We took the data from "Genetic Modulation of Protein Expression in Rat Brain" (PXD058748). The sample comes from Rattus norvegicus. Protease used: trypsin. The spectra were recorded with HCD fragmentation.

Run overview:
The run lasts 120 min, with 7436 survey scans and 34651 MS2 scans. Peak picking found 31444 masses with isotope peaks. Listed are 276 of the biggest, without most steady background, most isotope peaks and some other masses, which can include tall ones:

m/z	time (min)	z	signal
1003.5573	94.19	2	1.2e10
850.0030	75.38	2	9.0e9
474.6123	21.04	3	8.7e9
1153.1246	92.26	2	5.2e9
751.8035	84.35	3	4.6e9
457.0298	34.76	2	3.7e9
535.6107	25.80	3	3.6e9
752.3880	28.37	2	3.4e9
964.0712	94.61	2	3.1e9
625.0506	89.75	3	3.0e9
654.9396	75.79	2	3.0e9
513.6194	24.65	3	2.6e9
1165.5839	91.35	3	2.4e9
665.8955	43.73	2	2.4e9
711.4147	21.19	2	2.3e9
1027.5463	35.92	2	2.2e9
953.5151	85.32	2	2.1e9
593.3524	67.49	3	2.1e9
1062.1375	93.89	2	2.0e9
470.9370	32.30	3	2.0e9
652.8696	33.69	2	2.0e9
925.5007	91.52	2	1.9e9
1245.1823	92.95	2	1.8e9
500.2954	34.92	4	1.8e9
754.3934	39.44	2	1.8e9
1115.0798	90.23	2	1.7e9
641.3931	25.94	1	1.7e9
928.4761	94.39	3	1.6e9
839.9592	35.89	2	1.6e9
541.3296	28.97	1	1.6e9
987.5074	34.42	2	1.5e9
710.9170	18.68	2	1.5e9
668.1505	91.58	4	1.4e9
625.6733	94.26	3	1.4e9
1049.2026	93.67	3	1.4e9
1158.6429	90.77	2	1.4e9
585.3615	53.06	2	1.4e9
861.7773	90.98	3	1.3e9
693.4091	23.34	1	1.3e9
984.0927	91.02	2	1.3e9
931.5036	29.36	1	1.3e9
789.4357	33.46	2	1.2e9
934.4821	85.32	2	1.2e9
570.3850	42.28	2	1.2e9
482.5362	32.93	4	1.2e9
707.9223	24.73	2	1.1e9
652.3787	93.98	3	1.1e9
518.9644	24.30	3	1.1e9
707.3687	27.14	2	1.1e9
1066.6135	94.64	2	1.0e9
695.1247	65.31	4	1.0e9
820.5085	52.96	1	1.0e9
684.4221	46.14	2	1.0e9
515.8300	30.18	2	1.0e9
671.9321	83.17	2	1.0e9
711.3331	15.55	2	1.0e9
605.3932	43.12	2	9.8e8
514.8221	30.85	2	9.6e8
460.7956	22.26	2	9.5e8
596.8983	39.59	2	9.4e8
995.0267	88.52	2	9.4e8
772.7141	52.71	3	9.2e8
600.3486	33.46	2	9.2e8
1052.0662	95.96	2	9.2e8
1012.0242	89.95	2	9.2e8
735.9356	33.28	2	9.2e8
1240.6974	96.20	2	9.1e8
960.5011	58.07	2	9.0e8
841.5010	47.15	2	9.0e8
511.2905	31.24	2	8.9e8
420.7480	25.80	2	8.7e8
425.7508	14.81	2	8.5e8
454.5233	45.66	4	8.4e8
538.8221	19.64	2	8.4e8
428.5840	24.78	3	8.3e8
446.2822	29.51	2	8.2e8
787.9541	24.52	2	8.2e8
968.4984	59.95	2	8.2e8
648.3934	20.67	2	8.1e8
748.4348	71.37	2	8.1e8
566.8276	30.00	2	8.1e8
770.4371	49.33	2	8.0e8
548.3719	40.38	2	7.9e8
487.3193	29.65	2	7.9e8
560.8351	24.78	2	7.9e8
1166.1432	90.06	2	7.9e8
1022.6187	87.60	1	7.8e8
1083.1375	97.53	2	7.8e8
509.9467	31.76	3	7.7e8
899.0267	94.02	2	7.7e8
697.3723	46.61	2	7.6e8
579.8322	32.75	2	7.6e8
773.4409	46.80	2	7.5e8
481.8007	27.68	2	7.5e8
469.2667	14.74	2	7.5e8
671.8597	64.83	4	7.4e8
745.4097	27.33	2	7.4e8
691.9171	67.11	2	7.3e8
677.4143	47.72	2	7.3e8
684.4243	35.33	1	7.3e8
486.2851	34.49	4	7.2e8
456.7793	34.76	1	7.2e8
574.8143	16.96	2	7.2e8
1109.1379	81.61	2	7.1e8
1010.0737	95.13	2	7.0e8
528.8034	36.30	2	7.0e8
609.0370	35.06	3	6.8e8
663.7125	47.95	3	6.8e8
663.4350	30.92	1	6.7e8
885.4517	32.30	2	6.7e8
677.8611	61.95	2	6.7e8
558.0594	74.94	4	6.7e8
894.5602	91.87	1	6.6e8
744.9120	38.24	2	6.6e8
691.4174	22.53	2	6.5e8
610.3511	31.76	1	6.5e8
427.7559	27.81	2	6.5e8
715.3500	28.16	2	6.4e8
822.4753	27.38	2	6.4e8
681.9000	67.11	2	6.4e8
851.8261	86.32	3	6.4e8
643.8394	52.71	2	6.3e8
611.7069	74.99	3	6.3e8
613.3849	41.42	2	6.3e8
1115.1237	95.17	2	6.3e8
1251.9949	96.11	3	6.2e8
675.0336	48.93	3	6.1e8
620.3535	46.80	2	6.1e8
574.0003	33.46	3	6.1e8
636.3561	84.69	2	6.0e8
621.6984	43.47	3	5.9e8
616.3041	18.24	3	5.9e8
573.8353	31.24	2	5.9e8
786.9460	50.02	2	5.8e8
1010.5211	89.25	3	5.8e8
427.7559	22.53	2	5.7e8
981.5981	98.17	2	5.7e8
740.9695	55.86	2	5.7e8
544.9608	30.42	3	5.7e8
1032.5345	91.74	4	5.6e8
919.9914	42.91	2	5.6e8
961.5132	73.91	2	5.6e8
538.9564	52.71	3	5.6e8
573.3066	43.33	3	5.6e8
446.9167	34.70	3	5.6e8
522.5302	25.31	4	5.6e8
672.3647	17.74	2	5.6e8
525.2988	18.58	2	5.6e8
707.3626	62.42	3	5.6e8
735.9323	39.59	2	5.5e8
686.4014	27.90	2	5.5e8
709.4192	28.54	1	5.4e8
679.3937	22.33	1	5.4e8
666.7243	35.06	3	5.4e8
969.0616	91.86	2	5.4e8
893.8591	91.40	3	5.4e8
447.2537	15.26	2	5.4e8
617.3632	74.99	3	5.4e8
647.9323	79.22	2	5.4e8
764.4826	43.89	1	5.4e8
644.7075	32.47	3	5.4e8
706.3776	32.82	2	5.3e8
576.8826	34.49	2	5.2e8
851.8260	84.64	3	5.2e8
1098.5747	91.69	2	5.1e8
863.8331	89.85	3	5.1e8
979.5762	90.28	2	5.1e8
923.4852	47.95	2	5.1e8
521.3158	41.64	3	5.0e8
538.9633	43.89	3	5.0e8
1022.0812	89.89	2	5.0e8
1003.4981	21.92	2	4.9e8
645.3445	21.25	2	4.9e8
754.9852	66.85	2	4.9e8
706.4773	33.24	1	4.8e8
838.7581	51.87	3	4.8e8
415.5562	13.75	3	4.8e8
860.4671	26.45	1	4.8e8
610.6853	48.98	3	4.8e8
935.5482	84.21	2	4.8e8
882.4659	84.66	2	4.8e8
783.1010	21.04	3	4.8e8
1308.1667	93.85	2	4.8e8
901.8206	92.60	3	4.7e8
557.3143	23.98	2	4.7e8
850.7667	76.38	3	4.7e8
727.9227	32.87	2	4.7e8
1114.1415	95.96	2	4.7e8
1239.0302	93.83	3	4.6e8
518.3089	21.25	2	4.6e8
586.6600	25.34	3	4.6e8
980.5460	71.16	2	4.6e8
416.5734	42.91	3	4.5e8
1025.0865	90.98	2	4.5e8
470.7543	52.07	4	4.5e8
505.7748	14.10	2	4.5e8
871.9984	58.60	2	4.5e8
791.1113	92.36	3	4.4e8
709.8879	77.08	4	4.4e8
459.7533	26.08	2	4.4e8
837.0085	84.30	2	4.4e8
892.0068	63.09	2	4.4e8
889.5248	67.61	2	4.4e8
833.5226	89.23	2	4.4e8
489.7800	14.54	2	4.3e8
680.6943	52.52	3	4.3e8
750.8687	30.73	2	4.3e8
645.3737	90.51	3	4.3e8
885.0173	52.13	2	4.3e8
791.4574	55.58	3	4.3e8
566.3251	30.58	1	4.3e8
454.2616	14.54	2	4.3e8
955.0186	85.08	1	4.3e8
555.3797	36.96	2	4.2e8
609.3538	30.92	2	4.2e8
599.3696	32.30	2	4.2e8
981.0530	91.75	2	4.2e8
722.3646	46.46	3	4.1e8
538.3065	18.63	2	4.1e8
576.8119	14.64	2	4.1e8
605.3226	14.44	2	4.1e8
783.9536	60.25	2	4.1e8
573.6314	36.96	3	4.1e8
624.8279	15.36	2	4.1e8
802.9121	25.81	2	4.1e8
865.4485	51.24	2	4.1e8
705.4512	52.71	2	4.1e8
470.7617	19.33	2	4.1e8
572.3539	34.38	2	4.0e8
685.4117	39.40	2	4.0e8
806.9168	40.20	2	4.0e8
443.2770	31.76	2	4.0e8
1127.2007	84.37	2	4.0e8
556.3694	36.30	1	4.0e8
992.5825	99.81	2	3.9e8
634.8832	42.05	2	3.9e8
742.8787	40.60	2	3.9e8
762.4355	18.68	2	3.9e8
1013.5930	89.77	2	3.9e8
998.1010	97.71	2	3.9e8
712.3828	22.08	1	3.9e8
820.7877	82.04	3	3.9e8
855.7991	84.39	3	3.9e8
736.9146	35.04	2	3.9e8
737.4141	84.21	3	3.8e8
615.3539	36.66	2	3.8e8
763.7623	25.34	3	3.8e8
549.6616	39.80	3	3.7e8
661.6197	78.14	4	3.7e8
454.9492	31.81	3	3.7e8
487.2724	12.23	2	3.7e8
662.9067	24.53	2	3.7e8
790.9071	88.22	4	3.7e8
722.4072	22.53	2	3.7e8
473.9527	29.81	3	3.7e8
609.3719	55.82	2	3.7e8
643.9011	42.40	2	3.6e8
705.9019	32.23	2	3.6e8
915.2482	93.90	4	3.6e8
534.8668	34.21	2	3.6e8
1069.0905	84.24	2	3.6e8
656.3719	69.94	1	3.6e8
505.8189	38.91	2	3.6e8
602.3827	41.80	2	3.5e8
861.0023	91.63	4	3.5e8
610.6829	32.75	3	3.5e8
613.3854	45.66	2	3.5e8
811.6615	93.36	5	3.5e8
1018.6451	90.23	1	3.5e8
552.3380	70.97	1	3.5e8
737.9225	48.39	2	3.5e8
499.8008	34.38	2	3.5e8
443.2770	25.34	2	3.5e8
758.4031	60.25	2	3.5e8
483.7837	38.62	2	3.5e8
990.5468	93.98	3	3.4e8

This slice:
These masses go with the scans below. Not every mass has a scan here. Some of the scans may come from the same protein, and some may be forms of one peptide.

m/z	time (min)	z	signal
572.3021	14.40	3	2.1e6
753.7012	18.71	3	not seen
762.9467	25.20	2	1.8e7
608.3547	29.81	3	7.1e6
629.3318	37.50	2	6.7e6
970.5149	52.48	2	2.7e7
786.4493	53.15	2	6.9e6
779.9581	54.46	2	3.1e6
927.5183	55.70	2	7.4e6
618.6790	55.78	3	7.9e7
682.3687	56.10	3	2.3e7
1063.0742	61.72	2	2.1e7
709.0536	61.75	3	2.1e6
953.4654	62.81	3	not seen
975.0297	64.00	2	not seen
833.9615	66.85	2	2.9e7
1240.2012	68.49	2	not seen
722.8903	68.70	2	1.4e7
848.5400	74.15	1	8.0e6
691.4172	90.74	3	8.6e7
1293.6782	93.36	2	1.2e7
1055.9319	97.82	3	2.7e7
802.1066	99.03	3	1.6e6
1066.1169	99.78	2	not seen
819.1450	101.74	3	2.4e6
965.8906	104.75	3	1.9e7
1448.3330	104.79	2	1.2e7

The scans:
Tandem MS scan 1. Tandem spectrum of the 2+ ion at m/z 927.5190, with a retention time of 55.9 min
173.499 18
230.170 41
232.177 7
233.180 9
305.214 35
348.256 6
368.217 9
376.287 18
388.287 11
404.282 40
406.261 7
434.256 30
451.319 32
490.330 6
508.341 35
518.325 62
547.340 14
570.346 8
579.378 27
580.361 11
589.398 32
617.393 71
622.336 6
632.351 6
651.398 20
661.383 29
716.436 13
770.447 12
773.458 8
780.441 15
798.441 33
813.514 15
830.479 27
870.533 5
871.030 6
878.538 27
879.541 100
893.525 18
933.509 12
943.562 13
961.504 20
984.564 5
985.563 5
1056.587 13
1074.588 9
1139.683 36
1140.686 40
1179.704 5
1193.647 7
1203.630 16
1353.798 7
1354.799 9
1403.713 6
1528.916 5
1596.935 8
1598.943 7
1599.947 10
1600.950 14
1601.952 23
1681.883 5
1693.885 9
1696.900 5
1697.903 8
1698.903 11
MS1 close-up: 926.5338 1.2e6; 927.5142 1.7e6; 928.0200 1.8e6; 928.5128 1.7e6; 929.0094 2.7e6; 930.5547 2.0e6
Best candidate: [TMTpro]-ELNHYLEAEK[TMTpro] (confident)
Ions assigned: 305.214 [cleaved tag] | 798.441 [b4+] | 451.319 [y1+] | 434.256 [b1+] | 661.383 [b3+] | 651.398 [y3+] | 961.504 [b5+] | 893.525 [y5+] | 1203.630 [b7+] | 780.441 [y4+] | 547.340 [b2+] | 1056.587 [y6+] | 933.509 [a5+] | 770.447 [a4+] | 580.361 [y2+] | 1074.588 [b6+] | 1193.647 [y7+] | 406.261 [a1+] | 1403.713 [b9+]

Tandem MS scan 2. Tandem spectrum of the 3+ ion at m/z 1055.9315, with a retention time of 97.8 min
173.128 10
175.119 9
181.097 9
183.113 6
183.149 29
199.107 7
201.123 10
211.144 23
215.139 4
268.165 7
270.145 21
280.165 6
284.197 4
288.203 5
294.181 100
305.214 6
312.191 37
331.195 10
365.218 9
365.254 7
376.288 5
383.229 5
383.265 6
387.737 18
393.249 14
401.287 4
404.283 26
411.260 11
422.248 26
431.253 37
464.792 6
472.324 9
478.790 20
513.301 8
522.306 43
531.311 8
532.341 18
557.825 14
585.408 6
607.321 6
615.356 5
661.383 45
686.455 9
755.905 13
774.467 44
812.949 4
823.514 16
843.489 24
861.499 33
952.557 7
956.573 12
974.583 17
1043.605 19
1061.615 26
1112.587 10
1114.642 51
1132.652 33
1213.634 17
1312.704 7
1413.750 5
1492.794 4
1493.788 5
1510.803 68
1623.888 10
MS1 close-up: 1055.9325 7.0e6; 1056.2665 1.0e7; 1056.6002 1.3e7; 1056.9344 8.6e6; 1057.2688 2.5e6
Best candidate: [TMTpro]-VQELSLSAPLTVLPTVTC[Carbamidomethyl]EHTIAILR (confident)
Ions assigned: 294.181 [internal PLT-H2O] | 1510.803 [y13+] | 1114.642 [b8-H2O+] | 661.383 [b3+] | 774.467 [b4+] | 312.191 [internal PLT] | 1132.652 [b8+] | 861.499 [b5+] | 183.149 [internal PL-CO] | 404.283 [b1+] | 1061.615 [b7+] | 843.489 [b5-H2O+] | 211.144 [internal PL] | 1043.605 [b7-H2O+] | 532.341 [b2+] | 974.583 [b6+] | 1213.634 [y10+] | 823.514 [y7+] | 755.905 [y13++] | 956.573 [b6-H2O+] | 411.260 [internal PLTV] | 173.128 [internal LS-CO] | 201.123 [internal LS] | 1623.888 [y14+] | 1112.587 [y9+] | 175.119 [y1+] | 686.455 [y6+] | 472.324 [y4+] | 181.097 [internal PT-H2O] | 199.107 [internal PT] | 1312.704 [y11+] | 952.557 [y8+] | 607.321 [y10++] | 183.113 [internal LS-H2O] | 585.408 [y5+] | 305.214 [cleaved tag] | 1493.788 [y13-NH3+] | 376.288 [a1+] | 1413.750 [y12+] | 383.229 [internal APLT] | 288.203 [y2+] | 215.139 [internal LT] | 1492.794 [y13-H2O+] | 401.287 [y3+]

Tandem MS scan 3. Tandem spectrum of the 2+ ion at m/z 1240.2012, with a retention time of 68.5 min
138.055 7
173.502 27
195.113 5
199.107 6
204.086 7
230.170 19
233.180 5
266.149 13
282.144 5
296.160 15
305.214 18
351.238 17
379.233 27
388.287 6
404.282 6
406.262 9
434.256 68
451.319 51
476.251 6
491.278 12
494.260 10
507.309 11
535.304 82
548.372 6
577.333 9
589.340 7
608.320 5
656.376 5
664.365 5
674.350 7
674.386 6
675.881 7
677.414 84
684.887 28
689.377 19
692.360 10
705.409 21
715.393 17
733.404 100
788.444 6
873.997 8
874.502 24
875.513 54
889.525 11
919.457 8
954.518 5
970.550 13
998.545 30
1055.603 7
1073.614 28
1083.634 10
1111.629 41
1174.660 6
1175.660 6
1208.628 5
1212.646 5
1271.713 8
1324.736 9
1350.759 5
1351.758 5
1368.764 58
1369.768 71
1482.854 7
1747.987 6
Best candidate: [TMTpro]-ETPTPPALPPTPTPTPEK[TMTpro] (confident)
Ions assigned: 733.404 [b4+] | 677.414 [y3+] | 535.304 [b2+] | 1369.768 [y10+ isotope] | 434.256 [b1+] | 1368.764 [y10+] | 875.513 [y5+] | 451.319 [y1+] | 1111.629 [b8+] | 998.545 [b7+] | 1073.614 [y7+] | 684.887 [y10++] | 379.233 [internal PPAL] | 705.409 [a4+] | 305.214 [cleaved tag] | 715.393 [b4-H2O+] | 296.160 [internal PTP] | 970.550 [a7+] | 266.149 [internal PPA] | 507.309 [a2+] | 1083.634 [a8+] | 494.260 [internal PPTPT] | 406.262 [a1+] | 577.333 [internal PTPPAL] | 1271.713 [y9+] | 873.997 [y14++] | 1055.603 [y7-H2O+] | 675.881 [y10-H2O++] | 199.107 [internal TP] | 1175.660 [y8+ isotope] | 1174.660 [y8+] | 1351.758 [y10-H2O+ isotope] | 1350.759 [y10-H2O+] | 195.113 [internal PP]

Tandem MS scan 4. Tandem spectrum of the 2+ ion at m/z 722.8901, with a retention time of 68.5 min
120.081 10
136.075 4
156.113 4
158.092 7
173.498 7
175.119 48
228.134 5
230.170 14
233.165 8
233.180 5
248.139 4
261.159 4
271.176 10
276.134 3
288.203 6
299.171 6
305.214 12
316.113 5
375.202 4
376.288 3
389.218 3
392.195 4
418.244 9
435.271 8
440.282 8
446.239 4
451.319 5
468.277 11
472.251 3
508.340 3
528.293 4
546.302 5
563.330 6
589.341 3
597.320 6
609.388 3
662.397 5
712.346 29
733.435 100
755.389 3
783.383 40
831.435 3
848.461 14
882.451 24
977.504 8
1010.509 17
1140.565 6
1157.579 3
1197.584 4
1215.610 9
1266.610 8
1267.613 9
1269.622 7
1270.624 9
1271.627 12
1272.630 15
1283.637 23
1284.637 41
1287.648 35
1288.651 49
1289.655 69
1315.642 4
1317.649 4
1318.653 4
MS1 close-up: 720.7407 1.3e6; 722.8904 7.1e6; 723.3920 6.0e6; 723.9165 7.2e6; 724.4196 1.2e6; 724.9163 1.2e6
Best candidate: [TMTpro]-YEDAVQFIR (confident)
Ions assigned: 733.435 [y6+] | 175.119 [y1+] | 783.383 [b4+] | 712.346 [b3+] | 882.451 [b5+] | 1010.509 [b6+] | 848.461 [y7+] | 305.214 [cleaved tag] | 468.277 [b1+] | 120.081 [imm(F)] | 271.176 [y2-NH3+] | 418.244 [y3-NH3+] | 977.504 [y8+] | 440.282 [a1+] | 435.271 [y3+] | 233.165 [internal FI-CO] | 158.092 [y1-NH3+] | 597.320 [b2+] | 288.203 [y2+] | 299.171 [internal AVQ] | 563.330 [y4+] | 662.397 [y5+] | 228.134 [internal VQ] | 316.113 [internal EDA] | 546.302 [y4-NH3+] | 446.239 [internal AVQF] | 261.159 [internal FI] | 136.075 [imm(Y)] | 375.202 [internal VQF] | 248.139 [internal QF-CO] | 276.134 [internal QF] | 831.435 [y7-NH3+] | 755.389 [a4+] | 1157.579 [b7+] | 389.218 [internal QFI]

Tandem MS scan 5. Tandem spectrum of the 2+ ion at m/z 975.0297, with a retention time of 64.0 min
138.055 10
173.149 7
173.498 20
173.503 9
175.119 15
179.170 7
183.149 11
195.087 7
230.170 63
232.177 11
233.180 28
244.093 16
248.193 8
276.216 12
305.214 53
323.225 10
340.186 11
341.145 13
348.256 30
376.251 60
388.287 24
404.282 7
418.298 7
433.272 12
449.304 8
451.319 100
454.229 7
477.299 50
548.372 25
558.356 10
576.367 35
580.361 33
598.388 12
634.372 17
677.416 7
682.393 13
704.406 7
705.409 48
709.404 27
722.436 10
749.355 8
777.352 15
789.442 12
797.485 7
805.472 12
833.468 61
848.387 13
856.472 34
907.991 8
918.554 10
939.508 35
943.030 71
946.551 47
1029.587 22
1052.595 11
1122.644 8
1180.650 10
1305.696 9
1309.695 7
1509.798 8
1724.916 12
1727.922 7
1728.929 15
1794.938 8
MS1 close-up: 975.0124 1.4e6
Best candidate: [TMTpro]-ATVEQLM[Oxidation]FEEK[TMTpro] (confident)
Ions assigned: 451.319 [y1+] | 943.030 [p-CH4SO++] | 833.468 [b5+] | 376.251 [b1+] | 305.214 [cleaved tag] | 477.299 [b2+] | 705.409 [b4+] | 946.551 [b6+] | 939.508 [y5-CH4SO+] | 576.367 [b3+] | 856.472 [y4+] | 580.361 [y2+] | 348.256 [a1+] | 709.404 [y3+] | 548.372 [a3+] | 1029.587 [b7-CH4SO+] | 805.472 [a5+] | 1052.595 [y6-CH4SO+] | 558.356 [b3-H2O+] | 918.554 [a6+] | 1180.650 [y7-CH4SO+] | 1305.696 [b9-CH4SO+] | 449.304 [a2+] | 677.416 [a4+] | 1309.695 [y8-CH4SO+]

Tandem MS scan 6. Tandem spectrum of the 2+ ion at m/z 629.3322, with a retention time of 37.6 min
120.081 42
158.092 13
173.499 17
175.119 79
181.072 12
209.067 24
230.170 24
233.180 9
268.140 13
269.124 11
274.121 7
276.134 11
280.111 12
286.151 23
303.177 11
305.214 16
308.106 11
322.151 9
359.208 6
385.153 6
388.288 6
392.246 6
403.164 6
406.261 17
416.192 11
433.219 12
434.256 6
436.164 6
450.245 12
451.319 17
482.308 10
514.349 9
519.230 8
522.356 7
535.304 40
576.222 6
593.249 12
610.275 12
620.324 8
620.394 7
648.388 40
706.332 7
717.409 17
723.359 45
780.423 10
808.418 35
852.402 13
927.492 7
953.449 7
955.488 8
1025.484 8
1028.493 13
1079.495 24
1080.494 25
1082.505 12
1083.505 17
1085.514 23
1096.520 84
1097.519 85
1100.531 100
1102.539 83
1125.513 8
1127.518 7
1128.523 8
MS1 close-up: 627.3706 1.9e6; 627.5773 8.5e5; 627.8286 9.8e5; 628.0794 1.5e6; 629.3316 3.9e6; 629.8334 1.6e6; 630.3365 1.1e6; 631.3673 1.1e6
Best candidate: [TMTpro]-TELC[Carbamidomethyl]FQR (confident)
Ions assigned: 175.119 [y1+] | 723.359 [y5+] | 120.081 [imm(F)] | 648.388 [b3+] | 535.304 [b2+] | 808.418 [b4+] | 286.151 [y2-NH3+] | 406.261 [b1+] | 305.214 [cleaved tag] | 158.092 [y1-NH3+] | 852.402 [y6+] | 433.219 [y3-NH3+] | 610.275 [y4+] | 450.245 [y3+] | 593.249 [y4-NH3+] | 303.177 [y2+] | 780.423 [a4+] | 955.488 [b5+] | 620.324 [p-H2O++] | 706.332 [y5-NH3+] | 927.492 [a5+] | 620.394 [a3+] | 403.164 [internal ELC[Carbamidomethyl]] | 436.164 [internal C[Carbamidomethyl]FQ] | 385.153 [internal ELC[Carbamidomethyl]-H2O]

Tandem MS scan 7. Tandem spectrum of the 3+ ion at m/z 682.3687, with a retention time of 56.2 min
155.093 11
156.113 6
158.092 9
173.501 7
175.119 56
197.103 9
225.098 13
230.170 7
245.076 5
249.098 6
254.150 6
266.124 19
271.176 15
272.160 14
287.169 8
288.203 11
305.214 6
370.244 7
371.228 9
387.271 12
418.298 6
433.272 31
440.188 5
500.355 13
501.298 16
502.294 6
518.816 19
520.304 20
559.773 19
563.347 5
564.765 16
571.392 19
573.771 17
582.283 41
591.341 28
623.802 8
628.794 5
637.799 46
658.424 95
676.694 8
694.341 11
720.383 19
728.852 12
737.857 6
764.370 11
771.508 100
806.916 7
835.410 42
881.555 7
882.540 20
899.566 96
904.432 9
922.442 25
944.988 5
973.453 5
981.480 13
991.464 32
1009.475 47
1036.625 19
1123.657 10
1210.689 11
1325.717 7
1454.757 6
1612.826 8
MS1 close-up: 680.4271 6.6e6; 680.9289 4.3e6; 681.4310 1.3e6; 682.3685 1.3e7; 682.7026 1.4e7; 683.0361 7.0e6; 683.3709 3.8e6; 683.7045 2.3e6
Best candidate: [TMTpro]-QSAEDSSHQISALVLR (confident)
Ions assigned: 771.508 [y7+] | 899.566 [y8+] | 658.424 [y6+] | 175.119 [y1+] | 1009.475 [b7+] | 637.799 [b9++] | 835.410 [b5+] | 991.464 [b7-H2O+] | 433.272 [b1+] | 591.341 [b3+] | 922.442 [b6+] | 520.304 [b2+] | 882.540 [y8-NH3+] | 720.383 [b4+] | 266.124 [internal HQ] | 518.816 [y9++] | 571.392 [y5+] | 1036.625 [y9+] | 573.771 [b8++] | 564.765 [b8-H2O++] | 271.176 [y2-NH3+] | 272.160 [internal ISA] | 981.480 [a7+] | 225.098 [internal SH] | 500.355 [y4+] | 387.271 [y3+] | 728.852 [b11-H2O++] | 288.203 [y2+] | 694.341 [b10++] | 1210.689 [y11+] | 764.370 [b12-H2O++] | 1123.657 [y10+] | 158.092 [y1-NH3+] | 197.103 [internal SH-CO] | 371.228 [internal SALV] | 904.432 [b6-H2O+] | 1612.826 [y15+] | 676.694 [p-NH3+++] | 370.244 [y3-NH3+] | 806.916 [y15++] | 1325.717 [y12+] | 881.555 [y8-H2O+] | 502.294 [b2-H2O+] | 737.857 [b11++] | 254.150 [internal ISA-H2O] | 1454.757 [y13+] | 305.214 [cleaved tag] | 628.794 [b9-H2O++] | 563.347 [a3+] | 440.188 [internal SSHQ] | 245.076 [internal ED]

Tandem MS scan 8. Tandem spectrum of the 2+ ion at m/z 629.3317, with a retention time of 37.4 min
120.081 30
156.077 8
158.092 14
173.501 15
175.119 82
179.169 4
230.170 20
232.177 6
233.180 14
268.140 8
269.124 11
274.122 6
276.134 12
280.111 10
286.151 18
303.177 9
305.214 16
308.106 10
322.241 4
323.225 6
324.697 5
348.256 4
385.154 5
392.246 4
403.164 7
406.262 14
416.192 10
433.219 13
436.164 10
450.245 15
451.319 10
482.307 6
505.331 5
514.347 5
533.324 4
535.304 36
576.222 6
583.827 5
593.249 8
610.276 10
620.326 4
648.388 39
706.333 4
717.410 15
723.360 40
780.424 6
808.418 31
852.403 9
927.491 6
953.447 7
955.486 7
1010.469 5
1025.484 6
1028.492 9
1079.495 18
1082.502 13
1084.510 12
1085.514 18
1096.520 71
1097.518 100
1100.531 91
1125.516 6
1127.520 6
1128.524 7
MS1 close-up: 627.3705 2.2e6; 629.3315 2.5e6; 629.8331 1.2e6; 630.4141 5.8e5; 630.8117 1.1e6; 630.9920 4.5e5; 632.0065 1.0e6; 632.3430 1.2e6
Same precursor as scan 6 and at about the same time. The peaks in common include that scan's b4+, b5+, y1+, y2+, y3+, y4+, y5+ and y6+.
Best candidate: [TMTpro]-TELC[Carbamidomethyl]FQR (confident)
Ions assigned: 175.119 [y1+] | 723.360 [y5+] | 648.388 [b3+] | 535.304 [b2+] | 808.418 [b4+] | 120.081 [imm(F)] | 286.151 [y2-NH3+] | 305.214 [cleaved tag] | 450.245 [y3+] | 158.092 [y1-NH3+] | 406.262 [b1+] | 433.219 [y3-NH3+] | 436.164 [internal C[Carbamidomethyl]FQ] | 610.276 [y4+] | 852.403 [y6+] | 303.177 [y2+] | 593.249 [y4-NH3+] | 403.164 [internal ELC[Carbamidomethyl]] | 955.486 [b5+] | 927.491 [a5+] | 780.424 [a4+] | 385.154 [internal ELC[Carbamidomethyl]-H2O] | 620.326 [p-H2O++] | 706.333 [y5-NH3+]

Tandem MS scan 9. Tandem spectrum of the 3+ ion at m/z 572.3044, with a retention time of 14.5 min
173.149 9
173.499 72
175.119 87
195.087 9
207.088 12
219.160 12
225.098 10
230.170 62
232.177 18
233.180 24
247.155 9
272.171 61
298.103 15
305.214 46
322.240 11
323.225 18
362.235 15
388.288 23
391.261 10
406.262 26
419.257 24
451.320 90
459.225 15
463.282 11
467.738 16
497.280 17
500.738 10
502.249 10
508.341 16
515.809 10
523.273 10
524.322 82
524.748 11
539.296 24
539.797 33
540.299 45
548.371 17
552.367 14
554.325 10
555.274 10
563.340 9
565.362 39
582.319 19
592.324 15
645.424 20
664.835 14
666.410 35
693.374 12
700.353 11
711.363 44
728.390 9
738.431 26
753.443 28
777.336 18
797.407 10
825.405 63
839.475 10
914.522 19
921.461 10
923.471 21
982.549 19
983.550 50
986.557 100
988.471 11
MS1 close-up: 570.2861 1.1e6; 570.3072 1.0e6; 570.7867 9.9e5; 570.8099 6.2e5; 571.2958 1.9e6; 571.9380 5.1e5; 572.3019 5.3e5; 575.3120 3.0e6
Best candidate: [TMTpro]-NYENHSTGGK[TMTpro] (confident)
Ions assigned: 451.320 [y1+] | 825.405 [b4+] | 305.214 [cleaved tag] | 711.363 [b3+] | 565.362 [y3+] | 666.410 [y4+] | 753.443 [y5+] | 419.257 [b1+] | 582.319 [b2+] | 508.341 [y2+] | 797.407 [a4+] | 554.325 [a2+] | 391.261 [a1+]

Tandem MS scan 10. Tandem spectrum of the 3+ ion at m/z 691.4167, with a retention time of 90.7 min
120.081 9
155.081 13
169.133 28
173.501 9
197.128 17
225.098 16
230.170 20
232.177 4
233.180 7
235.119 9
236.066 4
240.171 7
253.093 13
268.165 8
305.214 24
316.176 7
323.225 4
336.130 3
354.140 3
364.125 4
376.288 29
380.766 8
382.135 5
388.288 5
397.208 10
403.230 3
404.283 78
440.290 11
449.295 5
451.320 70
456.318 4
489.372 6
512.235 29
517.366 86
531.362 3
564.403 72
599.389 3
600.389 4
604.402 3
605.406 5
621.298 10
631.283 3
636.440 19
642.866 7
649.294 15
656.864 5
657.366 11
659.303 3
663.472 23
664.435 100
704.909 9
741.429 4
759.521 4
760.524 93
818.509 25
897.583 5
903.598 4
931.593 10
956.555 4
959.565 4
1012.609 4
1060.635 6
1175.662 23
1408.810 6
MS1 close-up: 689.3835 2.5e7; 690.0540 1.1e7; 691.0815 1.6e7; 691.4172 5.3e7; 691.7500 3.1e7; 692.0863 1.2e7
Best candidate: [TMTpro]-VLFPGIEDHPVLK[TMTpro] (confident)
Ions assigned: 664.435 [b3+] | 760.524 [y4+] | 517.366 [b2+] | 404.283 [b1+] | 564.403 [y2+] | 451.320 [y1+] | 512.235 [internal PGIED] | 376.288 [a1+] | 169.133 [internal PV-CO] | 818.509 [b5+] | 305.214 [cleaved tag] | 1175.662 [b8+] | 663.472 [y3+] | 636.440 [a3+] | 197.128 [internal PV] | 225.098 [internal DH-CO] | 649.294 [internal PGIEDH] | 155.081 [internal PG] | 253.093 [internal DH] | 397.208 [internal PGIE] | 931.593 [b6+] | 704.909 [y10++] | 235.119 [internal HP] | 120.081 [imm(F)] | 268.165 [internal PGI] | 380.766 [y4++] | 1408.810 [y10+] | 1060.635 [b7+] | 489.372 [a2+] | 656.864 [b9++] | 382.135 [internal EDH] | 449.295 [y5++] | 897.583 [y5+] | 903.598 [a6+] | 364.125 [internal EDH-H2O] | 1012.609 [y6+]

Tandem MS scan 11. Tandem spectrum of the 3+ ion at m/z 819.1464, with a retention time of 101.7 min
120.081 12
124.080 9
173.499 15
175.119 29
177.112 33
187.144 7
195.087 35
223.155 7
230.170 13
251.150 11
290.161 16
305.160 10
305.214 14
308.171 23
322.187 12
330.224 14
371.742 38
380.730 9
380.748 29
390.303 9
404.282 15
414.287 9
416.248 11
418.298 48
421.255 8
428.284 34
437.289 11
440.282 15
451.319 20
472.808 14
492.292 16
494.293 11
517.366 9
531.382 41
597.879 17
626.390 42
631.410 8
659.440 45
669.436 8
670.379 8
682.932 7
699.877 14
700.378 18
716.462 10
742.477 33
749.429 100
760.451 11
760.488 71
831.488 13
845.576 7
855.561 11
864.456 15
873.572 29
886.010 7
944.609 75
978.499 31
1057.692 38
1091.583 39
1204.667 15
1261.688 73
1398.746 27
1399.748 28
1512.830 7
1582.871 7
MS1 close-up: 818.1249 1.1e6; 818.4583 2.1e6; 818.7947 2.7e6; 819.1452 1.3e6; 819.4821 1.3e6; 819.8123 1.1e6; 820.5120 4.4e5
Best candidate: [TMTpro]-LLQTIALHGLLNDGTVGIFR (confident)
Ions assigned: 749.429 [y7+] | 944.609 [b6+] | 1261.688 [y12+] | 760.488 [b4+] | 418.298 [b1+] | 659.440 [b3+] | 626.390 [b9++] | 531.382 [b2+] | 1091.583 [y10+] | 1057.692 [b7+] | 195.087 [internal HG] | 742.477 [b4-H2O+] | 978.499 [y9+] | 873.572 [b5+] | 175.119 [y1+] | 1399.748 [y13+ isotope] | 1398.746 [y13+] | 308.171 [internal LHG] | 700.378 [y13++ isotope] | 597.879 [b8++] | 492.292 [y4+] | 1204.667 [y11+] | 864.456 [y8+] | 305.214 [cleaved tag] | 699.877 [y13++] | 120.081 [imm(F)] | 322.187 [y2+] | 855.561 [b5-H2O+] | 251.150 [internal LH] | 305.160 [y2-NH3+] | 390.303 [a1+] | 421.255 [internal LHGL] | 1582.871 [y15+] | 223.155 [internal LH-CO] | 845.576 [a5+] | 682.932 [b10++]

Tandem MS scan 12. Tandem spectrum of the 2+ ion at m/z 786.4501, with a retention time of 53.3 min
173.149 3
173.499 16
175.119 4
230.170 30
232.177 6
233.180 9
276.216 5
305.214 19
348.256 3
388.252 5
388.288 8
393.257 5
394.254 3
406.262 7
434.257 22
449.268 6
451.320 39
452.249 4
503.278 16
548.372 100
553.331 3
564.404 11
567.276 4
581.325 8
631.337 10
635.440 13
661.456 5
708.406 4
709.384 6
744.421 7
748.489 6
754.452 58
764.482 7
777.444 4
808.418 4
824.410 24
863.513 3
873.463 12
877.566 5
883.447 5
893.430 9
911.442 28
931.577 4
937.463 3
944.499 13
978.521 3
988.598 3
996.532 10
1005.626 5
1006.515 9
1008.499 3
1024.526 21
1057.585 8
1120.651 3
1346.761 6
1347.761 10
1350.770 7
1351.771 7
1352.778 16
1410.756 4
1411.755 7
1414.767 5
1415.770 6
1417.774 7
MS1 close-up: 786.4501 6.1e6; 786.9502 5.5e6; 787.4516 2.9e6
Best candidate: [TMTpro]-EFQDSIPK[TMTpro] (confident)
Ions assigned: 548.372 [y2+] | 451.320 [y1+] | 911.442 [b5+] | 824.410 [b4+] | 434.257 [b1+] | 1024.526 [b6+] | 305.214 [cleaved tag] | 996.532 [a6+] | 1006.515 [b6-H2O+] | 893.430 [b5-H2O+] | 581.325 [b2+] | 406.262 [a1+] | 709.384 [b3+] | 748.489 [y4+] | 661.456 [y3+] | 883.447 [a5+] | 777.444 [p-H2O++] | 863.513 [y5+] | 553.331 [a2+]

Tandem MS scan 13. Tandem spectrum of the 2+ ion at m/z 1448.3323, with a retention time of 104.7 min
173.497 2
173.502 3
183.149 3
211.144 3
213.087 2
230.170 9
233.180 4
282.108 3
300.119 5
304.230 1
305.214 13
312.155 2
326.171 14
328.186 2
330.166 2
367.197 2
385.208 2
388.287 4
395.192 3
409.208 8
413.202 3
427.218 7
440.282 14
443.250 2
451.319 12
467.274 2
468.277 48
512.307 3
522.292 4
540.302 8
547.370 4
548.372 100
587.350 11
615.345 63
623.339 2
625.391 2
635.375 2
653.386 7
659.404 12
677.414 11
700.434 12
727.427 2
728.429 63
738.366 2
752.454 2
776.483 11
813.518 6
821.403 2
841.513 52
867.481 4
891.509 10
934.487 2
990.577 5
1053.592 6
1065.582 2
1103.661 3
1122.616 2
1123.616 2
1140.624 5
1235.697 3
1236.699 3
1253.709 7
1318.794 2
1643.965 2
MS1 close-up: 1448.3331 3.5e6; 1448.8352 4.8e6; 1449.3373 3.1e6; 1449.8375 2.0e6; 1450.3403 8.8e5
Best candidate: [TMTpro]-YFILPDSLPLDTLLVDVEPK[TMTpro] (confident)
Ions assigned: 548.372 [y2+] | 728.429 [b3+] | 615.345 [b2+] | 841.513 [b4+] | 468.277 [b1+] | 440.282 [a1+] | 326.171 [internal LPD] | 305.214 [cleaved tag] | 700.434 [a3+] | 659.404 [y3-H2O+] | 451.319 [y1+] | 587.350 [a2+] | 776.483 [y4+] | 677.414 [y3+] | 891.509 [y5+] | 540.302 [internal PLDTL] | 427.218 [internal PLDT] | 653.386 [internal PLDTLL] | 1253.709 [b8+] | 813.518 [a4+] | 1053.592 [b6+] | 1140.624 [b7+] | 990.577 [y6+] | 300.119 [internal PDS] | 413.202 [internal LPDS] | 1236.699 [b8-H2O+ isotope] | 183.149 [internal LP-CO] | 1235.697 [b8-H2O+] | 282.108 [internal PDS-H2O] | 211.144 [internal LP] | 1103.661 [y7+] | 213.087 [internal PD] | 443.250 [internal LDTL] | 1123.616 [b7-H2O+ isotope] | 330.166 [internal LDT] | 1122.616 [b7-H2O+] | 312.155 [internal LDT-H2O] | 623.339 [internal PDSLPL] | 328.186 [internal LVD]

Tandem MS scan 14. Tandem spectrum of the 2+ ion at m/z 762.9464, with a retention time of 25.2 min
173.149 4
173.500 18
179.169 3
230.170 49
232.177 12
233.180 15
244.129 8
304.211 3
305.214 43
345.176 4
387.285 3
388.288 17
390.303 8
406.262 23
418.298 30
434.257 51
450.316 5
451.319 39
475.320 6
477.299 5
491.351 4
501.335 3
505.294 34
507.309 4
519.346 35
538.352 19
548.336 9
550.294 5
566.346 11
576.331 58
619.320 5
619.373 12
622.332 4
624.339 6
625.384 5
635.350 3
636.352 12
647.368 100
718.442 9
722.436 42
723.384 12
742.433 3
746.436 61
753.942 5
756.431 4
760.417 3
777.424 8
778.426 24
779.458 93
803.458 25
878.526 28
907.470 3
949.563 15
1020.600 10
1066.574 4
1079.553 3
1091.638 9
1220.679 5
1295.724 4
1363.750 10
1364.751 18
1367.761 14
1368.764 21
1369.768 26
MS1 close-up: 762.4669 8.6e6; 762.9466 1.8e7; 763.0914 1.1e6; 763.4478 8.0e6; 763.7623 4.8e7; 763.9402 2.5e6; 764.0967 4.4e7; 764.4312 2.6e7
Best candidate: [TMTpro]-EAAAVGPSSK[TMTpro] (confident)
Ions assigned: 647.368 [b4+] | 779.458 [y5+] | 746.436 [b5+] | 576.331 [b3+] | 434.257 [b1+] | 305.214 [cleaved tag] | 722.436 [y4+] | 451.319 [y1+] | 505.294 [b2+] | 878.526 [y6+] | 803.458 [b6+] | 406.262 [a1+] | 538.352 [y2+] | 949.563 [y7+] | 619.373 [a4+] | 1020.600 [y8+] | 718.442 [a5+] | 1091.638 [y9+] | 548.336 [a3+] | 477.299 [a2+] | 753.942 [p-H2O++] | 625.384 [y3+]
Likely also present: [TMTpro]-TTESPSATK[TMTpro]PDDK[TMTpro]/3 at m/z 763.76, with 507.309 [b2+] | 566.346 [y2+] | 636.352 [b3+] | 723.384 [b4+] | 778.426 [y4+] | 907.470 [b6+] | 1079.553 [b8+]

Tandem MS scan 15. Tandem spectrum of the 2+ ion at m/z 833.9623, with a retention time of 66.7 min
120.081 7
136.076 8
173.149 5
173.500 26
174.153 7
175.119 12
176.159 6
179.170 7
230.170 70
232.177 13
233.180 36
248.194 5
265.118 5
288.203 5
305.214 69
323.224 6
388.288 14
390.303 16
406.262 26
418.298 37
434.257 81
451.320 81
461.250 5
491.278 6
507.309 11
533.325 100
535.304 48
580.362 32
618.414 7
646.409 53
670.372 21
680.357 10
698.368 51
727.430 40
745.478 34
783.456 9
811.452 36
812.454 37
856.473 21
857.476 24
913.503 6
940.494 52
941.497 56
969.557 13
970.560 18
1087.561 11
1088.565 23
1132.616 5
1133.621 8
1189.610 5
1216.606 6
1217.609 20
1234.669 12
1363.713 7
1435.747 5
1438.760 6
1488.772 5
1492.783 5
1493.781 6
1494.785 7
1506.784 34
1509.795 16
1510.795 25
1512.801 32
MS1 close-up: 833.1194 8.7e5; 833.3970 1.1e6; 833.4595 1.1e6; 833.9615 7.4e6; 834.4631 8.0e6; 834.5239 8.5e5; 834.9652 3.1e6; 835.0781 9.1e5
Best candidate: [TMTpro]-ETYLEFEK[TMTpro] (confident)
Ions assigned: 451.320 [y1+] | 434.257 [b1+] | 305.214 [cleaved tag] | 941.497 [b5+ isotope] | 940.494 [b5+] | 698.368 [b3+] | 535.304 [b2+] | 727.430 [y3+] | 812.454 [b4+ isotope] | 811.452 [b4+] | 580.362 [y2+] | 406.262 [a1+] | 856.473 [y4+] | 670.372 [a3+] | 969.557 [y5+] | 507.309 [a2+] | 1087.561 [b6+] | 680.357 [b3-H2O+] | 783.456 [a4+] | 136.076 [imm(Y)] | 120.081 [imm(F)] | 1216.606 [b7+] | 1132.616 [y6+]

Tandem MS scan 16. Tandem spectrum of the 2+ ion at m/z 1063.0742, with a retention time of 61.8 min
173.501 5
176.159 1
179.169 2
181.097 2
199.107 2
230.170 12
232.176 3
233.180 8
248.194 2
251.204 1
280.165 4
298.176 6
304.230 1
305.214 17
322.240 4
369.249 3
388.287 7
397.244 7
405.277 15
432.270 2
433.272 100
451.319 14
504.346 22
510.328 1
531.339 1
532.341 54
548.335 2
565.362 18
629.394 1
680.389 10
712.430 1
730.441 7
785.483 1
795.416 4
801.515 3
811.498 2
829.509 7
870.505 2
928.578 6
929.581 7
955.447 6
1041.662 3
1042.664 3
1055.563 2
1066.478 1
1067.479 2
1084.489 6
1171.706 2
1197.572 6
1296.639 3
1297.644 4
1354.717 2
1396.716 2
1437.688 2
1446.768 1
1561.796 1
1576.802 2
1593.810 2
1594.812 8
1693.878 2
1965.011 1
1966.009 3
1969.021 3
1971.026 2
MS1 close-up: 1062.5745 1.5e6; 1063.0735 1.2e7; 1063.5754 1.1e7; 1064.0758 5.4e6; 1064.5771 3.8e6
Best candidate: [TMTpro]-QVPTVVIEC[Carbamidomethyl]DDNK[TMTpro] (confident)
Ions assigned: 433.272 [b1+] | 532.341 [b2+] | 504.346 [a2+] | 565.362 [y2+] | 305.214 [cleaved tag] | 405.277 [a1+] | 451.319 [y1+] | 680.389 [y3+] | 730.441 [b4+] | 397.244 [internal VPTV] | 829.509 [b5+] | 929.581 [b6+ isotope] | 955.447 [y5+] | 1084.489 [y6+] | 928.578 [b6+] | 298.176 [internal VPT] | 1197.572 [y7+] | 280.165 [internal VPT-H2O] | 1297.644 [y8+ isotope] | 795.416 [y4+] | 1296.639 [y8+] | 801.515 [a5+] | 1042.664 [b7+ isotope] | 1041.662 [b7+] | 548.335 [y2-NH3+] | 1593.810 [y11+] | 199.107 [internal PT] | 181.097 [internal PT-H2O] | 811.498 [b5-H2O+] | 510.328 [internal PTVVI] | 712.430 [b4-H2O+] | 1066.478 [y6-H2O+] | 629.394 [b3+]

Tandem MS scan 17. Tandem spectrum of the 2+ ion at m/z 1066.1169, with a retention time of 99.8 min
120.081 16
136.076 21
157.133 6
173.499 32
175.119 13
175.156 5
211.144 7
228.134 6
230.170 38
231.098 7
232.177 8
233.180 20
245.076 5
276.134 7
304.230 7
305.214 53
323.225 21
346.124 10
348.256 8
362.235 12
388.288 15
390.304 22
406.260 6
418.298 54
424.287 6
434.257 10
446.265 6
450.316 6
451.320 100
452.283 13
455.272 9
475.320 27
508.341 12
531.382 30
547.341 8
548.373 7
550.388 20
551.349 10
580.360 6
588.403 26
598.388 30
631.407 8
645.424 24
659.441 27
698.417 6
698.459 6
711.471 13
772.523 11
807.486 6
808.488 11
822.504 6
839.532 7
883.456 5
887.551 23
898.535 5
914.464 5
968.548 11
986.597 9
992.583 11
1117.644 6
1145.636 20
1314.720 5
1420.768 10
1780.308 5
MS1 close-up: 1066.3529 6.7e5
Best candidate: [TMTpro]-LLQLDEEFQLFK[TMTpro] (confident)
Ions assigned: 451.320 [y1+] | 418.298 [b1+] | 305.214 [cleaved tag] | 598.388 [y2+] | 531.382 [b2+] | 659.441 [b3+] | 887.551 [b5+] | 390.304 [a1+] | 1145.636 [b7+] | 120.081 [imm(F)] | 711.471 [y3+] | 772.523 [b4+] | 1420.768 [b9+] | 986.597 [y5+] | 839.532 [y4+] | 822.504 [y4-NH3+] | 1117.644 [a7+]

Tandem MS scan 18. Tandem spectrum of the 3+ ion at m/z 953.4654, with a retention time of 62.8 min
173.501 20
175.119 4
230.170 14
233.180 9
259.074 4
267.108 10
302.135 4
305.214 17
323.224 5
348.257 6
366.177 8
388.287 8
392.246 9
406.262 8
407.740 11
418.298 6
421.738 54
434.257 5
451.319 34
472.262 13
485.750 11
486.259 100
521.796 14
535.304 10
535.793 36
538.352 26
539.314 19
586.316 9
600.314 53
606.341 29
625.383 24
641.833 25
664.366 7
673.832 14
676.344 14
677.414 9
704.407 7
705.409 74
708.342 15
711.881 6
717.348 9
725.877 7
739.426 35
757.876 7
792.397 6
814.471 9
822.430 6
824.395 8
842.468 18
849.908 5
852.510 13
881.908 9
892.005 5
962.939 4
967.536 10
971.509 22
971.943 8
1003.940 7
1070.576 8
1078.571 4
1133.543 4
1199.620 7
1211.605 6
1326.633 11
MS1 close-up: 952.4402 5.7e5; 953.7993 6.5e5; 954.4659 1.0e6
Best candidate: [TMTpro]-TEAVHEVEM[Oxidation]SVDDEDINSSK[TMTpro] (confident)
Ions assigned: 486.259 [b6++] | 705.409 [b4+] | 421.738 [b5++] | 600.314 [b8++] | 535.793 [b7++] | 739.426 [y4+] | 451.319 [y1+] | 606.341 [b3+] | 538.352 [y2+] | 625.383 [y3+] | 971.509 [b6+] | 842.468 [b5+] | 305.214 [cleaved tag] | 708.342 [b10-H2O++] | 673.832 [b9++] | 852.510 [y5+] | 1326.633 [y9+] | 535.304 [b2+] | 267.108 [internal HE] | 967.536 [y6+] | 717.348 [b10++] | 814.471 [a5+] | 677.414 [a4+] | 881.908 [b13++] | 1070.576 [b7+] | 824.395 [b12++] | 406.262 [b1+] | 366.177 [internal VHE] | 1199.620 [b8+] | 1003.940 [b15++] | 757.876 [b11-H2O++] | 1211.605 [y8+] | 302.135 [internal SVD] | 1078.571 [y7-H2O+]

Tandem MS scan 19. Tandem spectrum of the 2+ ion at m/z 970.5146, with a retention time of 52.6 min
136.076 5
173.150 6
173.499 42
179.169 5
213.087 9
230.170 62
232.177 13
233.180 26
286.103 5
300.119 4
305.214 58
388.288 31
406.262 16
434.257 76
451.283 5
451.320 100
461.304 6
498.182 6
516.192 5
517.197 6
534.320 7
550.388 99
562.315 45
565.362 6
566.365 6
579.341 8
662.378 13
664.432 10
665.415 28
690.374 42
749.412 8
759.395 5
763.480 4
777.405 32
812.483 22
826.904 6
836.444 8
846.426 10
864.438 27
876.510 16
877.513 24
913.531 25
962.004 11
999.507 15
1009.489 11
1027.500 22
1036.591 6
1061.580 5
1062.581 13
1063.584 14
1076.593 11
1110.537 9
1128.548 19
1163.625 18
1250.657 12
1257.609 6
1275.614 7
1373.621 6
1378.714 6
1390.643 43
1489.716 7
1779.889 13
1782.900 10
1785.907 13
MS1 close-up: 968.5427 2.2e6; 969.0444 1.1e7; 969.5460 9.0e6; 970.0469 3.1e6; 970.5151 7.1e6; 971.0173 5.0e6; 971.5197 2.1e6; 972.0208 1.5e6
Best candidate: [TMTpro]-EQQSSYTFDVK[TMTpro] (confident)
Ions assigned: 451.320 [y1+] | 550.388 [y2+] | 434.257 [b1+] | 305.214 [cleaved tag] | 562.315 [b2+] | 1390.643 [b9+] | 690.374 [b3+] | 777.405 [b4+] | 665.415 [y3+] | 864.438 [b5+] | 913.531 [y5+] | 812.483 [y4+] | 1027.500 [b6+] | 1128.548 [b7+] | 1163.625 [y7+] | 406.262 [a1+] | 999.507 [a6+] | 662.378 [a3+] | 1250.657 [y8+] | 1076.593 [y6+] | 1009.489 [b6-H2O+] | 962.004 [p-NH3++] | 846.426 [b5-H2O+] | 1110.537 [b7-H2O+] | 749.412 [a4+] | 836.444 [a5+] | 1489.716 [b10+] | 534.320 [a2+] | 1275.614 [b8+] | 1378.714 [y9+] | 1257.609 [b8-H2O+] | 1373.621 [b9-NH3+] | 759.395 [b4-H2O+] | 136.076 [imm(Y)]

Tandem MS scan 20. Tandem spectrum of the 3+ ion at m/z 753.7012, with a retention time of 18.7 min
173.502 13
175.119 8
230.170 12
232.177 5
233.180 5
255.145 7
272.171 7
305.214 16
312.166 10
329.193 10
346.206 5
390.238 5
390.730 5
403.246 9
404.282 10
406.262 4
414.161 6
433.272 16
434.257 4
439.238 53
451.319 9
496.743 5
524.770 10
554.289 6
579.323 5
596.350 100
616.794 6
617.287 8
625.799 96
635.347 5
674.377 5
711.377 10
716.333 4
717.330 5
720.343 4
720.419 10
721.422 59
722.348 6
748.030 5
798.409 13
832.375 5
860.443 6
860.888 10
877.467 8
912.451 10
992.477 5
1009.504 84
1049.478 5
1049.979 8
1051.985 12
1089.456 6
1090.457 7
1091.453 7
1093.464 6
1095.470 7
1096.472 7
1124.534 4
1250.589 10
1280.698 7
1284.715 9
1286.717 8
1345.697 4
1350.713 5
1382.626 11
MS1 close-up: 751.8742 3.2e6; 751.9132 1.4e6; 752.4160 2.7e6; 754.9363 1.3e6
Best candidate: [TMTpro]-RTEADGNSDPNSDGPLGPR (confident)
Ions assigned: 596.350 [y6+] | 625.799 [b9++] | 1009.504 [y10+] | 439.238 [b5++] | 305.214 [cleaved tag] | 798.409 [y8+] | 1382.626 [y14+] | 860.888 [b14++] | 329.193 [y3+] | 1250.589 [b9+] | 711.377 [y7+] | 912.451 [y9+] | 524.770 [b7++] | 312.166 [y3-NH3+] | 175.119 [y1+] | 617.287 [b9-NH3++] | 877.467 [b5+] | 255.145 [y2-NH3+] | 272.171 [y2+] | 414.161 [internal NSDP] | 722.348 [b11-H2O++] | 860.443 [b5-NH3+] | 616.794 [b9-H2O++] | 346.206 [b3++] | 674.377 [b3-NH3+] | 496.743 [y10-NH3++] | 992.477 [y10-NH3+] | 748.030 [p-NH3+++] | 832.375 [b13++] | 579.323 [y6-NH3+] | 1124.534 [y11+]

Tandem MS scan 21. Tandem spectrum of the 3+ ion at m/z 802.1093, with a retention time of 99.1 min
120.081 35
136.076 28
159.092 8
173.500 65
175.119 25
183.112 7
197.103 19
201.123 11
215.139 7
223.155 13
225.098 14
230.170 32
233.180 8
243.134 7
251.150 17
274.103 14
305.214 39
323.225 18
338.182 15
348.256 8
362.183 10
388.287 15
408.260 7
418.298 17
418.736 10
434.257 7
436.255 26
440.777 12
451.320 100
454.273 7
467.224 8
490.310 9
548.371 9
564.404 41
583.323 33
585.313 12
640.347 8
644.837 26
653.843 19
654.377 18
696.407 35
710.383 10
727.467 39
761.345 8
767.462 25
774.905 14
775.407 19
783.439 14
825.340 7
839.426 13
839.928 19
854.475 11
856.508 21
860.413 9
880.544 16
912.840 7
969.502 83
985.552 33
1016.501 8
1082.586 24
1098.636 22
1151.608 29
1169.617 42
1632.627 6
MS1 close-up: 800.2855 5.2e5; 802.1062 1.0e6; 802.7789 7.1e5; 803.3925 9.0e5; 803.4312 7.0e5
Best candidate: [TMTpro]-MFLSADISHLEEYLK[TMTpro] (confident)
Ions assigned: 451.320 [y1+] | 969.502 [b6+] | 1169.617 [b8+] | 564.404 [y2+] | 727.467 [y3+] | 305.214 [cleaved tag] | 696.407 [b3+] | 120.081 [imm(F)] | 985.552 [y5+] | 583.323 [b2+] | 1151.608 [b8-H2O+] | 136.076 [imm(Y)] | 644.837 [b9-H2O++] | 436.255 [b1+] | 1082.586 [b7+] | 1098.636 [y6+] | 856.508 [y4+] | 775.407 [b11++ isotope] | 197.103 [internal SH-CO] | 653.843 [b9++] | 839.928 [b12++ isotope] | 251.150 [internal HL] | 338.182 [internal ISH] | 774.905 [b11++] | 783.439 [b4+] | 225.098 [internal SH] | 274.103 [internal SAD] | 839.426 [b12++] | 223.155 [internal HL-CO] | 201.123 [internal LS] | 854.475 [b5+] | 710.383 [b10++] | 467.224 [internal SHLE] | 243.134 [internal LE] | 183.112 [internal LS-H2O] | 408.260 [a1+] | 215.139 [internal LE-CO]

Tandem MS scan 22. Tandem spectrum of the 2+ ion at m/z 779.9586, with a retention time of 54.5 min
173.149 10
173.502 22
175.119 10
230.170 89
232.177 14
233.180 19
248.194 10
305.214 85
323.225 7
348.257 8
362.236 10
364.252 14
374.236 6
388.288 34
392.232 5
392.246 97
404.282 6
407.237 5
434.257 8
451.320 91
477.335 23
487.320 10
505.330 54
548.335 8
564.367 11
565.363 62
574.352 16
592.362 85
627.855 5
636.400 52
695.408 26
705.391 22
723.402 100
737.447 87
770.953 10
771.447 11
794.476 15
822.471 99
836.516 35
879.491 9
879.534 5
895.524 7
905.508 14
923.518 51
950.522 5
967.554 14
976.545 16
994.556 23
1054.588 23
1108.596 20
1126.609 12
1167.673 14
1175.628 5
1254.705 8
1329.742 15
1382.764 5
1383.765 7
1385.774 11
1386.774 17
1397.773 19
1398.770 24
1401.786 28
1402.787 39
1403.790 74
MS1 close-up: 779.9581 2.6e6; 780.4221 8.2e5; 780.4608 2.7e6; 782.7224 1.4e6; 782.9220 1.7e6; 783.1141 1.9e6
Best candidate: [TMTpro]-SLSMVTANK[TMTpro] (confident)
Ions assigned: 723.402 [b4+] | 822.471 [b5+] | 392.246 [b1+] | 451.320 [y1+] | 737.447 [y4+] | 305.214 [cleaved tag] | 592.362 [b3+] | 565.363 [y2+] | 505.330 [b2+] | 636.400 [y3+] | 923.518 [b6+] | 836.516 [y5+] | 695.408 [a4+] | 477.335 [a2+] | 1054.588 [y7+] | 994.556 [b7+] | 705.391 [b4-H2O+] | 1108.596 [b8+] | 574.352 [b3-H2O+] | 976.545 [b7-H2O+] | 794.476 [a5+] | 1167.673 [y8+] | 905.508 [b6-H2O+] | 967.554 [y6+] | 364.252 [a1+] | 564.367 [a3+] | 771.447 [p-NH3++] | 770.953 [p-H2O++] | 487.320 [b2-H2O+] | 548.335 [y2-NH3+] | 895.524 [a6+] | 950.522 [y6-NH3+]

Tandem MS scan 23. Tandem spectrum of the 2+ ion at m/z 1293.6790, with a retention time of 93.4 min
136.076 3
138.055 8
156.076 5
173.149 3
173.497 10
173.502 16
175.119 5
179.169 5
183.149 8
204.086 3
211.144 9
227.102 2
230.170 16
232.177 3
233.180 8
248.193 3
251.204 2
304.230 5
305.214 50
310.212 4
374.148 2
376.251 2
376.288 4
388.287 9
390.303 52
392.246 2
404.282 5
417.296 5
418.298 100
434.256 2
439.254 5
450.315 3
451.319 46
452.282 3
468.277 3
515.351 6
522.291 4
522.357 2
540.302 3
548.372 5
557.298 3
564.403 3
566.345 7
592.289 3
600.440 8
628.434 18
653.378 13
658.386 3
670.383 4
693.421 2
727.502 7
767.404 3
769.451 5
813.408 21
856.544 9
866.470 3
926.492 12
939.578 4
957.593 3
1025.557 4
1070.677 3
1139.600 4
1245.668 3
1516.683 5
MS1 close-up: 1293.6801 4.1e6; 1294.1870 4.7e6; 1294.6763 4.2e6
Best candidate: [TMTpro]-LPIVETLGC[Carbamidomethyl]C[Carbamidomethyl]NVIC[Carbamidomethyl]SDK[TMTpro] (confident)
Ions assigned: 418.298 [b1+] | 390.303 [a1+] | 305.214 [cleaved tag] | 451.319 [y1+] | 813.408 [y4+] | 628.434 [b3+] | 653.378 [y3+] | 926.492 [y5+] | 211.144 [internal PI] | 856.544 [b5+] | 183.149 [internal PI-CO] | 600.440 [a3+] | 727.502 [b4+] | 566.345 [y2+] | 515.351 [b2+] | 439.254 [internal PIVE] | 1516.683 [y10+] | 310.212 [internal PIV] | 1025.557 [y6+] | 939.578 [b6-H2O+] | 1139.600 [y7+] | 957.593 [b6+] | 540.302 [internal PIVET] | 1070.677 [b7+] | 374.148 [internal C[Carbamidomethyl]NV]

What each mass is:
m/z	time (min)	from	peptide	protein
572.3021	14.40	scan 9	[TMTpro]-NYENHSTGGK[TMTpro]	Cemip2
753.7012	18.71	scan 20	[TMTpro]-RTEADGNSDPNSDGPLGPR	Pcdh9
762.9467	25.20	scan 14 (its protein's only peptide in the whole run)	[TMTpro]-EAAAVGPSSK[TMTpro]	Sympk (rests on one peptide)
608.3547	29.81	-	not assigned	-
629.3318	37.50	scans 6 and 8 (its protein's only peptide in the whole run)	[TMTpro]-TELC[Carbamidomethyl]FQR	Timm10b (rests on one peptide)
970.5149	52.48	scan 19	[TMTpro]-EQQSSYTFDVK[TMTpro]	Pcdh9
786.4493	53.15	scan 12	[TMTpro]-EFQDSIPK[TMTpro]	Tubgcp3
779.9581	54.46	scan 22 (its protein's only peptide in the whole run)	[TMTpro]-SLSMVTANK[TMTpro]	Hid1 (rests on one peptide)
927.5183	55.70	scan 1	[TMTpro]-ELNHYLEAEK[TMTpro]	Rabep1
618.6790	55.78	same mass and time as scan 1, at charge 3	[TMTpro]-ELNHYLEAEK[TMTpro]	Rabep1
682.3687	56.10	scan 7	[TMTpro]-QSAEDSSHQISALVLR	Rabep1
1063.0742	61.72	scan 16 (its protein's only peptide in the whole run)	[TMTpro]-QVPTVVIEC[Carbamidomethyl]DDNK[TMTpro]	Phactr1 (rests on one peptide)
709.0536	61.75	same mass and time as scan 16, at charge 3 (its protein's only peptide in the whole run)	[TMTpro]-QVPTVVIEC[Carbamidomethyl]DDNK[TMTpro]	Phactr1 (rests on one peptide)
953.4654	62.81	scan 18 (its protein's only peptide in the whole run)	[TMTpro]-TEAVHEVEM[Oxidation]SVDDEDINSSK[TMTpro]	Anln (rests on one peptide)
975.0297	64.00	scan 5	[TMTpro]-ATVEQLM[Oxidation]FEEK[TMTpro]	Rabep1
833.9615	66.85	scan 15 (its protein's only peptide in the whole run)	[TMTpro]-ETYLEFEK[TMTpro]	Psd (rests on one peptide)
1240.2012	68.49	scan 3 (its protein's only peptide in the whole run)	[TMTpro]-ETPTPPALPPTPTPTPEK[TMTpro]	Prrc2a (rests on one peptide)
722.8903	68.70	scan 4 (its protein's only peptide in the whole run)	[TMTpro]-YEDAVQFIR	Ptp4a1 (or a close relative) (rests on one peptide)
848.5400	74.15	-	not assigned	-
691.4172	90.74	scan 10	[TMTpro]-VLFPGIEDHPVLK[TMTpro]	Plxna1
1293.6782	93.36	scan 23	[TMTpro]-LPIVETLGC[Carbamidomethyl]C[Carbamidomethyl]NVIC[Carbamidomethyl]SDK[TMTpro]	Atp2c1 (or a close relative)
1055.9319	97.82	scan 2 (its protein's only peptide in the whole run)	[TMTpro]-VQELSLSAPLTVLPTVTC[Carbamidomethyl]EHTIAILR	Cbs (rests on one peptide)
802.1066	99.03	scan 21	[TMTpro]-MFLSADISHLEEYLK[TMTpro]	Cemip2
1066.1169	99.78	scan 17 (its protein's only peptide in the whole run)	[TMTpro]-LLQLDEEFQLFK[TMTpro]	Ftsj1 (rests on one peptide)
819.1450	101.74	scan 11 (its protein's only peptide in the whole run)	[TMTpro]-LLQTIALHGLLNDGTVGIFR	Zyg11b (rests on one peptide)
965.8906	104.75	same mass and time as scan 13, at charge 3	[TMTpro]-YFILPDSLPLDTLLVDVEPK[TMTpro]	Snrpd1
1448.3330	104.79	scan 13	[TMTpro]-YFILPDSLPLDTLLVDVEPK[TMTpro]	Snrpd1

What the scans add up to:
- Scans 1, 5 and 7: 3 peptides of Rab GTPase-binding effector protein 1 (Rabep1, O35550). These scans cover residues 219-228, 587-602 and 791-801 of its 862 residues.
- Scans 9 and 21: 2 peptides of hyaluronoglucosaminidase (Cemip2, A0A0G2JZA7). These scans cover residues 367-376 and 1264-1278 of its 1383 residues.
- Scans 19 and 20: 2 peptides of Protocadherin 9 (Pcdh9, A0A8I5ZK96). These scans cover residues 636-646 and 1102-1120 of its 1237 residues.